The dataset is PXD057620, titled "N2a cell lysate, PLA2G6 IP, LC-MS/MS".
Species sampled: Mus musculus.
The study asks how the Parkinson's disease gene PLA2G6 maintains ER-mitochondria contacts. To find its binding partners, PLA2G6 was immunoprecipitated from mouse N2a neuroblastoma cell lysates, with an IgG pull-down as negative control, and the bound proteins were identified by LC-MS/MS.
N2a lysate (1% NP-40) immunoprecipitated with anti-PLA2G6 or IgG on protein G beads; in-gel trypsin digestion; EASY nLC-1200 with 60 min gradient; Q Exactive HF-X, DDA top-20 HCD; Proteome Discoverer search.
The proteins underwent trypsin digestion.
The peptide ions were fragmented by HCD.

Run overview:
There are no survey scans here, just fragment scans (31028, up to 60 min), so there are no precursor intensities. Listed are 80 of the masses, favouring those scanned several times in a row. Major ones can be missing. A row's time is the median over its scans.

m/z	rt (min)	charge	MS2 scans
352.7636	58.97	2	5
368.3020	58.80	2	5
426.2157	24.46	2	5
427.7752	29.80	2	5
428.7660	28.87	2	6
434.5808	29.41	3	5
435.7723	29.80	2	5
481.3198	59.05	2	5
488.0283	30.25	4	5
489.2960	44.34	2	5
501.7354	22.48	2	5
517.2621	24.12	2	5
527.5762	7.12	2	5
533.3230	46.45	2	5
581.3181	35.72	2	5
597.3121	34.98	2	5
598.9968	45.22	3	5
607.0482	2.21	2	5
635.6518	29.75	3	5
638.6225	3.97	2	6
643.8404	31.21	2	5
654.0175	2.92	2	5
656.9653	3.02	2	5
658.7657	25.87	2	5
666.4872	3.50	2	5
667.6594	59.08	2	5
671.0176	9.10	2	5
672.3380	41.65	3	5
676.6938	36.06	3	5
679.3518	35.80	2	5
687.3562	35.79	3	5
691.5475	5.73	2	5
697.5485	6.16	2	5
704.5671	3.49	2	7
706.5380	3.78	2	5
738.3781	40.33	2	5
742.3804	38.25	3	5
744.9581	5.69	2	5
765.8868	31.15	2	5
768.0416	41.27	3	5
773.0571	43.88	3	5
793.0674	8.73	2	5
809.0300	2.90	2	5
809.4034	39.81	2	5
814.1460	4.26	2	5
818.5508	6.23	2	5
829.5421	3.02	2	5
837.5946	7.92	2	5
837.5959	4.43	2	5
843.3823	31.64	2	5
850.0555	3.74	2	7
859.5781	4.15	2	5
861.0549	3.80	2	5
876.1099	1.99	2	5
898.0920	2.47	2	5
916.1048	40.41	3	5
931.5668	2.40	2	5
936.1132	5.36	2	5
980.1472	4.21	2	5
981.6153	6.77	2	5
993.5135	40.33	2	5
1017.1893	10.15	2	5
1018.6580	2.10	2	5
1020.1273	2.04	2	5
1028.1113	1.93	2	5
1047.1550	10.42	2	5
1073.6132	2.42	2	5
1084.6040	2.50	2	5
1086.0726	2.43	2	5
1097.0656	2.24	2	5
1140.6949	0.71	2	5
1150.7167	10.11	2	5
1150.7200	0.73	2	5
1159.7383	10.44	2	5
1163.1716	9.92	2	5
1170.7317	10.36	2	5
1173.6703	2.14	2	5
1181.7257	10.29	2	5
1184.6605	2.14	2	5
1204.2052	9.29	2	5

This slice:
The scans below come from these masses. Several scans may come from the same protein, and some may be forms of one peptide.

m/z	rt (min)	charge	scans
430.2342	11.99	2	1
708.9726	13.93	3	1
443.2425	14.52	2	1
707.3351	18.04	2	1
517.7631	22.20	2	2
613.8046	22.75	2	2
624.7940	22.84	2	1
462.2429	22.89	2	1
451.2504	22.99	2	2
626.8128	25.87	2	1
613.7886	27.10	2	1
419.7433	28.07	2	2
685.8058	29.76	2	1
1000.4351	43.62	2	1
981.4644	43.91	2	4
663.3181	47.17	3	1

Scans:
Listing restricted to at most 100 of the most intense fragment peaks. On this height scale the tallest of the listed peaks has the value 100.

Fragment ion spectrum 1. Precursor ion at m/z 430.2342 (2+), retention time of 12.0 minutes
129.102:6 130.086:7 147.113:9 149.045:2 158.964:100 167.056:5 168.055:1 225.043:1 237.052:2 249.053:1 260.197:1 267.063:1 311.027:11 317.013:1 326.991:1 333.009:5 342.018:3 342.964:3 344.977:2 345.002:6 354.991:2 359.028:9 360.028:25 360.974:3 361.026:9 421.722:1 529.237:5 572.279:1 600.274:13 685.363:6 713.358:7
Sequence: NREEAIK [fairly high, 95%]
Peak labels: {"600.274": "b5", "147.113": "y1", "130.086": "y1-17", "713.358": "b6", "685.363": "a6", "129.102": "y1-18", "529.237": "b4", "572.279": "a5", "421.722": "precursor-17^2", "260.197": "y2"}

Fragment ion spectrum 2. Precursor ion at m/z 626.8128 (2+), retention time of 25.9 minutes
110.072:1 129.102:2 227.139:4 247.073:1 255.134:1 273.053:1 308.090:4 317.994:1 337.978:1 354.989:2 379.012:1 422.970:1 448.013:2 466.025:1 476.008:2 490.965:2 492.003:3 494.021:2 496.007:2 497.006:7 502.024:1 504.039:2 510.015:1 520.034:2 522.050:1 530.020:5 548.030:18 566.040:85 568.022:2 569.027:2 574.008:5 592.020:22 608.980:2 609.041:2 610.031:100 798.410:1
Sequence: (+26)-DLEAHIDTANK [very low, 30%]
Peak labels: {"227.139": "a2", "129.102": "y1-18", "110.072": "immonium H", "255.134": "b2", "798.410": "y7"}

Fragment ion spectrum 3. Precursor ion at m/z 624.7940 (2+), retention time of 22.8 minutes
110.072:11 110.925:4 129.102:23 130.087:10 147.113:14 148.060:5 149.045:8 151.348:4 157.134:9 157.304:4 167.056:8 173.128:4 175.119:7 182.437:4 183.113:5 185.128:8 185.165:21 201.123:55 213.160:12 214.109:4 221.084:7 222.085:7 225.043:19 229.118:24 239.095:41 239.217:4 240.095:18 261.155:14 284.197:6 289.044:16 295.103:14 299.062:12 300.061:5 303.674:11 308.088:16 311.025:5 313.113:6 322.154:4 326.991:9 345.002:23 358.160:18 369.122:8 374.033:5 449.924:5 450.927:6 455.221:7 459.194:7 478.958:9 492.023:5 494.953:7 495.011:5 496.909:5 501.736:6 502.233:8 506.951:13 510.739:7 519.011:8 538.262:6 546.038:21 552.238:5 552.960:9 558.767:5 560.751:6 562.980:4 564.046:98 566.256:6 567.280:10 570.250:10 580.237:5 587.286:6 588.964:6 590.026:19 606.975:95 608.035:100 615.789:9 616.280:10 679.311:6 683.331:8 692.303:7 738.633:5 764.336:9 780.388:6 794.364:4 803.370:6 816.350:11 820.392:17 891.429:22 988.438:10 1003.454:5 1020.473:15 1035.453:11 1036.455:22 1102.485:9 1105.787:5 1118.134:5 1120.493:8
Sequence: DLEAHIDTANK with a sodium ion in place of a proton (+21.982 Da); the site is not settled [fairly high, 90%]
Peak labels: {"201.123": "a2", "229.118": "b2", "129.102": "y1-18", "891.429": "y8", "358.160": "b3", "820.392": "y7", "1020.473": "y9", "147.113": "y1", "261.155": "y2", "110.072": "immonium H", "816.350": "b7", "567.280": "y10^2", "616.280": "precursor-17^2", "988.438": "b9", "130.087": "y1-17", "570.250": "y5", "1102.485": "b10", "615.789": "precursor-18^2", "683.331": "y6", "510.739": "y9^2", "459.194": "AHID(na) internal", "566.256": "b5", "803.370": "y7-17", "538.262": "a5", "501.736": "y9-18^2", "1003.454": "y9-17", "552.238": "y5-18", "558.767": "y10-17^2"}

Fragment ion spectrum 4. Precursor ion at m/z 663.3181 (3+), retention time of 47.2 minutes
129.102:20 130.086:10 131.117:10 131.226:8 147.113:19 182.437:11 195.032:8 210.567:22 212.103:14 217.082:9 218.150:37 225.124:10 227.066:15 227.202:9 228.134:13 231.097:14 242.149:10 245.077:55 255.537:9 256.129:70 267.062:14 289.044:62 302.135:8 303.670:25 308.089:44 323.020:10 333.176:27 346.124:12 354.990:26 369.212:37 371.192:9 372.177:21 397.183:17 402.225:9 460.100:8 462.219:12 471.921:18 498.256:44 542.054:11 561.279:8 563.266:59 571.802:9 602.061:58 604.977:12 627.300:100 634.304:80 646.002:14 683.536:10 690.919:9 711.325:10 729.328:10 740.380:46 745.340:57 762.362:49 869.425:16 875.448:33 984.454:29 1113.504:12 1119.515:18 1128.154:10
Sequence: (+26)-TQLEELEDELQATEDAK [fairly high, 85%]
Peak labels: {"627.300": "b5", "634.304": "y6", "256.129": "b2", "563.266": "y5", "745.340": "y7-17", "245.077": "ED internal", "762.362": "y7", "740.380": "b6", "498.256": "b4", "369.212": "b3", "218.150": "y2", "875.448": "y8", "984.454": "b8", "333.176": "y3", "372.177": "LEE internal", "129.102": "y1-18", "147.113": "y1", "1119.515": "y10", "869.425": "b7", "227.066": "ED-18 internal", "231.097": "TE internal", "228.134": "a2", "1113.504": "b9", "462.219": "y4", "346.124": "TED internal", "242.149": "QL internal", "130.086": "y1-17", "217.082": "ED-28 internal", "371.192": "QLE internal", "302.135": "ATE internal"}

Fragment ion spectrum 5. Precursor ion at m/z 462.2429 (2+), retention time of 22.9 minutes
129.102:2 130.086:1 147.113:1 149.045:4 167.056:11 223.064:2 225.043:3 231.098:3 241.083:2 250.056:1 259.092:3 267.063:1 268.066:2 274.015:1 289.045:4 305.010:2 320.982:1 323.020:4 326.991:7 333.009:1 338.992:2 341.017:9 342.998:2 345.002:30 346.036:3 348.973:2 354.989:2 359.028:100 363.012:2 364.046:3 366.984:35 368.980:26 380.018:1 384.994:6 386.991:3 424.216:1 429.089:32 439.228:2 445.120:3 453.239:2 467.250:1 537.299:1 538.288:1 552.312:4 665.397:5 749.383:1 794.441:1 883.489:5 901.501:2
Sequence: unknown

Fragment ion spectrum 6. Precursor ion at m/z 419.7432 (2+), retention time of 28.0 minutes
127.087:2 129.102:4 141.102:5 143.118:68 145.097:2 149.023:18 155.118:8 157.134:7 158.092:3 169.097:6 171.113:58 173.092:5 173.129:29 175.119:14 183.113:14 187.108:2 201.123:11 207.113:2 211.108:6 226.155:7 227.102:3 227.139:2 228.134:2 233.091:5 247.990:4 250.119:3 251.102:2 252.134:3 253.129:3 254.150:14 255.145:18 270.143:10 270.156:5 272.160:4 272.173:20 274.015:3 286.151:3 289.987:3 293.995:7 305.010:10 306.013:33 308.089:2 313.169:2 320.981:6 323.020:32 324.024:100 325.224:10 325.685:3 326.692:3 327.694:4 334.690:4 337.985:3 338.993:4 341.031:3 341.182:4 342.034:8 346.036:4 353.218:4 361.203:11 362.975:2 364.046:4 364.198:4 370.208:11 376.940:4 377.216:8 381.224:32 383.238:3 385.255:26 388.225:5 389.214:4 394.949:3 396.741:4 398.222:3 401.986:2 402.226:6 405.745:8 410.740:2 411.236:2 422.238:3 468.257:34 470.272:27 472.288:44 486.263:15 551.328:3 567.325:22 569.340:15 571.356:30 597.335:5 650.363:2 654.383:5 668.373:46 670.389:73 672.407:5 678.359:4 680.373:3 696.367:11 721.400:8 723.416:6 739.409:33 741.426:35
Sequence: not identified

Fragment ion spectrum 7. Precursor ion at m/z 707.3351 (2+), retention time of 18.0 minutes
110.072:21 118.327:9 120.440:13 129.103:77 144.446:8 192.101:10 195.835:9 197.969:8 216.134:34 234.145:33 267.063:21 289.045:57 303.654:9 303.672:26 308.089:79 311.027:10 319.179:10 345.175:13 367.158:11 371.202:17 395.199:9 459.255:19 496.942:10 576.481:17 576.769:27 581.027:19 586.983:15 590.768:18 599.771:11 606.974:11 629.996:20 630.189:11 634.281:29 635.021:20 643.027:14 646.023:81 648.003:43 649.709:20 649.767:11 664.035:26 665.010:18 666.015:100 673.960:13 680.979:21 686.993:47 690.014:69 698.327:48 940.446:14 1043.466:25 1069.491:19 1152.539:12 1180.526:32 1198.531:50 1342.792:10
Sequence: KSWSTVTTEC(cam)SK [medium, 80%]
Peak labels: {"129.103": "y1-18", "1198.531": "y10", "698.327": "precursor-18^2", "216.134": "b2", "234.145": "y2", "1180.526": "b10", "634.281": "b11^2", "590.768": "b10^2", "1152.539": "a10", "599.771": "y10^2"}

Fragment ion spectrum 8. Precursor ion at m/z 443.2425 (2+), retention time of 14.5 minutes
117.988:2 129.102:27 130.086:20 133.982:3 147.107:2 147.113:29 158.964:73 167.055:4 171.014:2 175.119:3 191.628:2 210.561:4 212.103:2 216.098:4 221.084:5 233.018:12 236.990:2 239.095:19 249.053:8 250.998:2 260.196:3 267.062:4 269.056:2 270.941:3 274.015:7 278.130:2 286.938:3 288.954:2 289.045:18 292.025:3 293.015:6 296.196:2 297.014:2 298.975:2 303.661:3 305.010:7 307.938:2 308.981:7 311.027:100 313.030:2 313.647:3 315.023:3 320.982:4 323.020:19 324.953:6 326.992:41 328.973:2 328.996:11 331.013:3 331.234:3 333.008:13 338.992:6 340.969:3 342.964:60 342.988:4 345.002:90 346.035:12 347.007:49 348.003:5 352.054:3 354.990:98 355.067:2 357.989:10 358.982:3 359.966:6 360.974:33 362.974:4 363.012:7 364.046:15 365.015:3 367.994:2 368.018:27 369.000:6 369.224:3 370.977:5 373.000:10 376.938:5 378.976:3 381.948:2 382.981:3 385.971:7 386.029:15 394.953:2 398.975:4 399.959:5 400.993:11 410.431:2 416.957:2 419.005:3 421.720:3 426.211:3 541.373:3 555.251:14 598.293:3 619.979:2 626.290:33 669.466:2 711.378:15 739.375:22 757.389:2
Sequence: no reliable match

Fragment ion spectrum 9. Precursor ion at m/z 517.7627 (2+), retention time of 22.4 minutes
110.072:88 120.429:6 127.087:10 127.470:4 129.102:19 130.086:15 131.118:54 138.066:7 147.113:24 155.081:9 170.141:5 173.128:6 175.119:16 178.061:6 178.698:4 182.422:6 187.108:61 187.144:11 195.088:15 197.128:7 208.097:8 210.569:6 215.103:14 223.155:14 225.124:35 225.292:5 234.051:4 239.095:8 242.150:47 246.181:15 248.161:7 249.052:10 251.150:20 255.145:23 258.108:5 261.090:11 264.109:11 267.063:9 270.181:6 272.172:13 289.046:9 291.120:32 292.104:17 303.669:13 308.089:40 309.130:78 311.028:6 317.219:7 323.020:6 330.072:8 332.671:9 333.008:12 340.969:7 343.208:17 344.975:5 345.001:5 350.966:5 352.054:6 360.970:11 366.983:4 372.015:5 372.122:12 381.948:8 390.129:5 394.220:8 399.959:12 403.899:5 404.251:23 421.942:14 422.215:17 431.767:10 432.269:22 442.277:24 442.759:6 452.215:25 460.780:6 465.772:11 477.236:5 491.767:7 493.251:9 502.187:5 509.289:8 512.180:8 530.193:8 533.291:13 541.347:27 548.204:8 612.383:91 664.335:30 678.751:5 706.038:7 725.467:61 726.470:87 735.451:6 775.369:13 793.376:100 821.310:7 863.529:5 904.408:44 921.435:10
Sequence: LQEMESAVK [high, 99%]
Peak labels: {"793.376": "y7", "242.150": "b2", "904.408": "y8-17", "225.124": "b2-17", "664.335": "y6", "452.215": "y8-18^2", "147.113": "y1", "404.251": "y4", "129.102": "y1-18", "246.181": "y2", "130.086": "y1-17", "775.369": "y7-18", "533.291": "y5", "921.435": "y8", "332.671": "y6^2", "317.219": "y3"}
Probably co-isolated: NGHLAVVAPR [z=2] - y1 175.119, y2 272.172, b3 309.130, y3 343.208, b4 422.215, y4 442.277, b5 493.251, y5 541.347, y6 612.383, y7 725.467

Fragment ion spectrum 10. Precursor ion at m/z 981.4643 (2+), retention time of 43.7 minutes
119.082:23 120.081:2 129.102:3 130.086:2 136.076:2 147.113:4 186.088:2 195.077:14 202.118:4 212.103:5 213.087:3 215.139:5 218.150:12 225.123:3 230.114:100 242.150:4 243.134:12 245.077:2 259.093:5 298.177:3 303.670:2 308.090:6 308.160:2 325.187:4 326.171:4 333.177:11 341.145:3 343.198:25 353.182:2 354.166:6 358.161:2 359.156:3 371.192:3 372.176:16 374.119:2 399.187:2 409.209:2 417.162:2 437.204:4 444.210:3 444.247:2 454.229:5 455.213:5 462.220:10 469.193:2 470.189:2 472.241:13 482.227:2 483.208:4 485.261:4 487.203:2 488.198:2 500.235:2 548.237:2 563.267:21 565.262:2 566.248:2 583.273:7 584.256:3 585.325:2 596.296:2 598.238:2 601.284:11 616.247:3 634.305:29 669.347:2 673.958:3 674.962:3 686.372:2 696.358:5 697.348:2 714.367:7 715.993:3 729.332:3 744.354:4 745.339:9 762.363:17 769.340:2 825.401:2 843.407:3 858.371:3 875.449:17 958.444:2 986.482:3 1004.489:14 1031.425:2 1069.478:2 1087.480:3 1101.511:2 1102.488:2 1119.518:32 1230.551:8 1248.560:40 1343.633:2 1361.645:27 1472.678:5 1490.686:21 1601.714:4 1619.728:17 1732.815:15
Against scan 4, this peptide measures about 26.02 Da lighter. The peaks in common include scan 4's y2, y3, y4, y5, y6, y7, y8 and y10. Shifted by that mass: scan 4's b2 to 230.114, b3 to 343.198, b4 to 472.241, b5 to 601.284, b6 to 714.367.
Sequence: TQLEELEDELQATEDAK [high, 99%]
Peak labels: {"230.114": "b2", "1248.560": "y11", "1119.518": "y10", "634.305": "y6", "1361.645": "y12", "343.198": "b3", "563.267": "y5", "1490.686": "y13", "762.363": "y7", "875.449": "y8", "1619.728": "y14", "372.176": "LEE internal", "1732.815": "y15", "1004.489": "y9", "472.241": "b4", "243.134": "LE internal", "218.150": "y2", "601.284": "b5", "333.177": "y3", "462.220": "y4", "745.339": "y7-17", "1230.551": "y11-18", "583.273": "b5-18", "714.367": "b6", "354.166": "LEE-18 internal", "1472.678": "y13-18", "215.139": "LE-28 internal", "454.229": "b4-18", "212.103": "b2-18", "259.093": "EE internal", "696.358": "b6-18", "455.213": "b4-17", "147.113": "y1", "1601.714": "y14-18", "242.150": "QL internal", "202.118": "a2", "485.261": "LEEL internal", "744.354": "y7-18", "326.171": "b3-17", "325.187": "b3-18", "986.482": "y9-18", "213.087": "b2-17", "371.192": "QLE internal", "129.102": "y1-18", "584.256": "b5-17", "1087.480": "b9", "843.407": "b7", "444.210": "y4-18", "225.123": "LE-18 internal", "958.444": "b8", "444.247": "a4", "686.372": "a6", "487.203": "ELED internal", "245.077": "ED internal", "1101.511": "y10-18", "417.162": "ATED internal", "358.161": "LED internal", "500.235": "QLEE internal", "1343.633": "y12-18", "1069.478": "b9-18", "1102.488": "y10-17", "825.401": "b7-18", "374.119": "EDE internal", "353.182": "QLE-18 internal", "130.086": "y1-17"}

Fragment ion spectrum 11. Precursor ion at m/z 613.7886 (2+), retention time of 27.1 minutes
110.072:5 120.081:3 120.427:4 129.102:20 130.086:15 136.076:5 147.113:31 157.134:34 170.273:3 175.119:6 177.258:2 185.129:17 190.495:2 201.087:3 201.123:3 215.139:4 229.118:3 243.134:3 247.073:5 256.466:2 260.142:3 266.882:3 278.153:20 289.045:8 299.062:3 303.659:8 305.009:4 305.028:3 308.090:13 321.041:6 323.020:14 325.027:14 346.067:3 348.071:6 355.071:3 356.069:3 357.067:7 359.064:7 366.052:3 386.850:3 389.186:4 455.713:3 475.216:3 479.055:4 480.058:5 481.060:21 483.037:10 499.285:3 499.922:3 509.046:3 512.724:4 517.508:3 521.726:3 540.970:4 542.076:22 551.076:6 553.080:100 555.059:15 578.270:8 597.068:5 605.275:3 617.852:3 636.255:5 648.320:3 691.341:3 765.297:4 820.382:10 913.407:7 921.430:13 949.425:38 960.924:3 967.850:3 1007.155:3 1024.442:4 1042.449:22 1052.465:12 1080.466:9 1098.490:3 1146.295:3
Sequence: ALEQQVEEMK plus a sodium ion in place of a proton (+21.982 Da), site not determined [fairly high, 90%]
Peak labels: {"949.425": "b8", "157.134": "a2", "147.113": "y1", "1042.449": "y8", "129.102": "y1-18", "278.153": "y2", "185.129": "b2", "130.086": "y1-17", "921.430": "a8", "1052.465": "a9", "820.382": "b7", "1080.466": "b9", "578.270": "y9^2", "1024.442": "y8-18", "389.186": "y3-18", "512.724": "y8-18^2", "521.726": "y8^2", "260.142": "y2-18", "691.341": "b6", "605.275": "precursor-17^2"}

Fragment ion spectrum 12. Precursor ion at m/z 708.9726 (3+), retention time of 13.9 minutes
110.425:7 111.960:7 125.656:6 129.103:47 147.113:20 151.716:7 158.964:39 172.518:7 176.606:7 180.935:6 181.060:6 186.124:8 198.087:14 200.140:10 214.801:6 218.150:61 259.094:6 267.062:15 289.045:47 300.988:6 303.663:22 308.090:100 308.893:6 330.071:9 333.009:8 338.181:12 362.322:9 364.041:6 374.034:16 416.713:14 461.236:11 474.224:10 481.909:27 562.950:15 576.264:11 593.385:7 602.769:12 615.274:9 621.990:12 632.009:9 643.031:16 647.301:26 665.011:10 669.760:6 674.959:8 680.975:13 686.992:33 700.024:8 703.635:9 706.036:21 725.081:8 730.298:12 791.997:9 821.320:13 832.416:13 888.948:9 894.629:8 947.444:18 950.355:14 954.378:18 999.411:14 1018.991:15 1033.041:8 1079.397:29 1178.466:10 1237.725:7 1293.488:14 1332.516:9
Sequence: KGTGDC(cam)SDEEVDGKADGADAK [high, 99%]
Peak labels: {"218.150": "y2", "129.103": "y1-18", "1079.397": "b10", "647.301": "y7", "147.113": "y1", "954.378": "b19^2", "947.444": "y10", "950.355": "b9", "1293.488": "b12", "416.713": "y9^2", "832.416": "y9", "576.264": "y6", "461.236": "y5", "200.140": "y2-18", "1178.466": "b11", "474.224": "y10^2", "186.124": "b2"}

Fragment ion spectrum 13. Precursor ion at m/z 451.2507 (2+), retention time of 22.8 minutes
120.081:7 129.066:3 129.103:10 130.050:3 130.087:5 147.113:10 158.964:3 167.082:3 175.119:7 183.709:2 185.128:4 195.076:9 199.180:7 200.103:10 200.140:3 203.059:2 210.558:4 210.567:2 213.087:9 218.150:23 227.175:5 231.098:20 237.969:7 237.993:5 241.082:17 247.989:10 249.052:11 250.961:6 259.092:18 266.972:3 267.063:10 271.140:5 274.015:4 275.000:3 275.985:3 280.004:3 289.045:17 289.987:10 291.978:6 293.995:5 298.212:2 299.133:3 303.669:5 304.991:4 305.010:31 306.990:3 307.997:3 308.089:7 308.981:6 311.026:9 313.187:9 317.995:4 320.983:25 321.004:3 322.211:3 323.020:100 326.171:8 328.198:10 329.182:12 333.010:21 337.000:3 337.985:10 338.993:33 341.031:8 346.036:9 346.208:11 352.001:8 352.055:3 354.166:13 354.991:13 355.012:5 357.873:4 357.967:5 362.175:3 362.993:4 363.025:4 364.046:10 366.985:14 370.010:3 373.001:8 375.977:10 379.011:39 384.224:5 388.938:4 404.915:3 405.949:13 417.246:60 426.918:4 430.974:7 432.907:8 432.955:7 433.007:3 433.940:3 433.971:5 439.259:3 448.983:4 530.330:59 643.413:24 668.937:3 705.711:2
Sequence: EEILAQAK [high, 99%]
Peak labels: {"417.246": "y4", "530.330": "y5", "643.413": "y6", "218.150": "y2", "231.098": "a2", "259.092": "b2", "241.082": "b2-18", "354.166": "b3-18", "329.182": "y3-17", "346.208": "y3", "328.198": "y3-18", "147.113": "y1", "129.103": "y1-18", "313.187": "LAQ internal", "130.087": "y1-17", "271.140": "AQA internal", "384.224": "LAQA internal", "322.211": "y6^2", "200.140": "y2-18", "298.212": "ILA internal"}

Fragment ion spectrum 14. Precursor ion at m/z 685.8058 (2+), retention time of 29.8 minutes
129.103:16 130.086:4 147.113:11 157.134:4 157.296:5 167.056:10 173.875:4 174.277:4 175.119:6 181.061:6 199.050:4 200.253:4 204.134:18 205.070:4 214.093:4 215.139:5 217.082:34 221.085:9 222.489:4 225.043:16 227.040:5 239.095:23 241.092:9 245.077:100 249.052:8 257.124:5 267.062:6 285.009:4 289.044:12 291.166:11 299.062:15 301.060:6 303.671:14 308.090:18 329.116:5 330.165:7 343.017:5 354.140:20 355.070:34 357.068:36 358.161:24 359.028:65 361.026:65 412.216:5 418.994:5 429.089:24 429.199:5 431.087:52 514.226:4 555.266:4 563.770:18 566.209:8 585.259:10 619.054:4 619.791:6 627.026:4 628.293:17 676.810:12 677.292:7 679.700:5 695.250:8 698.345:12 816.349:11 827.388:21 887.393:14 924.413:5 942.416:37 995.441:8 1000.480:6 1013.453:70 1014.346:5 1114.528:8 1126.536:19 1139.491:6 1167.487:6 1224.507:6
Sequence: not identified

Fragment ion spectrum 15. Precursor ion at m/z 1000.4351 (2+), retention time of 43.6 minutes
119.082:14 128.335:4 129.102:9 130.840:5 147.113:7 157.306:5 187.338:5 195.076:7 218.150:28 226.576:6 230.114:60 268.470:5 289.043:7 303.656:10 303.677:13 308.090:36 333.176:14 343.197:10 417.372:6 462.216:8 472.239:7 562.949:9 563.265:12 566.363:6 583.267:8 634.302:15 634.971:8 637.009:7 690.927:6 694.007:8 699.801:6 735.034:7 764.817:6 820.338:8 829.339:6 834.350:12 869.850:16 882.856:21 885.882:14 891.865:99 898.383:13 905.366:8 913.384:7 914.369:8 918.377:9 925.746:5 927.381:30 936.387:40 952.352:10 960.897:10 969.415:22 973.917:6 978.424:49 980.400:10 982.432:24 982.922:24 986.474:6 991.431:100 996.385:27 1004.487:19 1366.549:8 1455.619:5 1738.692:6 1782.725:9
Relative to scan 10, the neutral mass is about 37.94 Da heavier. Recurring here: that scan's b4, y1, y2, y3, y4, y5, y6 and y9. Shifted by that mass: scan 10's b8 to 996.385.
Sequence: TQLEELEDELQATEDAK plus a calcium ion in place of two protons (+37.947 Da), site not determined [fairly high, 90%]
Peak labels: {"991.431": "precursor-18^2", "230.114": "b2", "218.150": "y2", "996.385": "b8", "1004.487": "y9", "634.302": "y6", "885.882": "y15^2", "333.176": "y3", "563.265": "y5", "343.197": "b3", "129.102": "y1-18", "1782.725": "b15", "820.338": "y14-18^2", "462.216": "y4", "147.113": "y1", "472.239": "b4", "986.474": "y9-18", "829.339": "y14^2", "764.817": "y13^2"}

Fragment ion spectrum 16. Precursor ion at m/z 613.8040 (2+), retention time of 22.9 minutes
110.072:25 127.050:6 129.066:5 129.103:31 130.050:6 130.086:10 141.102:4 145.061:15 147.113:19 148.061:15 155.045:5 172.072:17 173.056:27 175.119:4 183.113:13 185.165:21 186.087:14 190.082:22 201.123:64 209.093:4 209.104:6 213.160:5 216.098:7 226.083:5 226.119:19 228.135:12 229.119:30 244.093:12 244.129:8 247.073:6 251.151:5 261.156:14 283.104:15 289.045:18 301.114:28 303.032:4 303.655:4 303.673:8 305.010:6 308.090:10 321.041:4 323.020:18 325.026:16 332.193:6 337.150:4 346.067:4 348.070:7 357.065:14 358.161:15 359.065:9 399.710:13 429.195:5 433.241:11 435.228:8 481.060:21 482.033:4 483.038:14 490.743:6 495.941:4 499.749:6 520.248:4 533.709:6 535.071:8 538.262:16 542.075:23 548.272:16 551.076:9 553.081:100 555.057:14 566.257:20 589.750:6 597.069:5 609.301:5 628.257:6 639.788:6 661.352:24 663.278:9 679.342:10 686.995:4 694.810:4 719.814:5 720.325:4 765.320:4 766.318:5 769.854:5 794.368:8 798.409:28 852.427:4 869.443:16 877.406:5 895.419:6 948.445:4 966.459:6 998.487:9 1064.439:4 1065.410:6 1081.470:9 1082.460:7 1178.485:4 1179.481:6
Relative to scan 3, the neutral mass is about 21.98 Da lighter. The peaks in common include scan 3's b2, b3, b5, y1 and y2. Shifted by that mass: scan 3's b7 to 794.368, b9 to 966.459, y5 to 548.272, y6 to 661.352, y7 to 798.409.
Sequence: DLEAHIDTANK [high, 99%]
Peak labels: {"201.123": "a2", "129.103": "y1-18", "229.119": "b2", "798.409": "y7", "110.072": "immonium H", "661.352": "y6", "566.257": "b5", "147.113": "y1", "548.272": "y5", "869.443": "y8", "538.262": "a5", "358.161": "b3", "261.156": "y2", "399.710": "y7^2", "433.241": "y4", "130.086": "y1-17", "679.342": "b6", "998.487": "y9", "244.129": "y2-17", "794.368": "b7", "435.228": "y8^2", "966.459": "b9", "490.743": "y9-18^2", "895.419": "b8", "499.749": "y9^2", "332.193": "y3", "429.195": "b4", "877.406": "b8-18", "948.445": "b9-18", "852.427": "y8-17"}

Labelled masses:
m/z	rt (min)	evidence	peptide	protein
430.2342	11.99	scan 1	NREEAIK	Myh9
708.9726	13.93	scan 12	KGTGDC(cam)SDEEVDGKADGADAK	Myh9
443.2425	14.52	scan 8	unlabelled	-
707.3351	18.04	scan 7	KSWSTVTTEC(cam)SK (uncertain)	Ttn, if the peptide is right
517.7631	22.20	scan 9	LQEMESAVK	Myh9
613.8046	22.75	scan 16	DLEAHIDTANK	Myh9
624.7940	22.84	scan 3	DLEAHIDTANK + a sodium ion in place of a proton (+21.982 Da) (site open)	Myh9
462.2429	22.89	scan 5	unlabelled	-
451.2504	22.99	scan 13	EEILAQAK	Myh9
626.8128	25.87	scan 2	(+26)-DLEAHIDTANK (only a guess)	Myh9, if the peptide is right
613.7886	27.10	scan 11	ALEQQVEEMK plus a sodium ion in place of a proton (+21.982 Da), site not determined	Myh9
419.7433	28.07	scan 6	unlabelled	-
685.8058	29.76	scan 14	unlabelled	-
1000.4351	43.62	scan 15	TQLEELEDELQATEDAK plus a calcium ion in place of two protons (+37.947 Da), site not determined	Myh9 (or a close relative)
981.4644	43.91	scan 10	TQLEELEDELQATEDAK	Myh9 (or a close relative)
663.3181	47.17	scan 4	(+26)-TQLEELEDELQATEDAK	Myh9 (or a close relative)

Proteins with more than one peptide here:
- Scans 1, 3, 4, 9, 10, 11, 12, 13, 15 and 16: 7 peptides of Myosin-9 (Myh9, Q8VDD5). These scans cover residues 1529-1555, 1621-1638, 1662-1669, 1794-1802 and 1937-1957 of its 1960 residues. 1 of the peptides could also come from a close relative. Scan 2 may belong here too.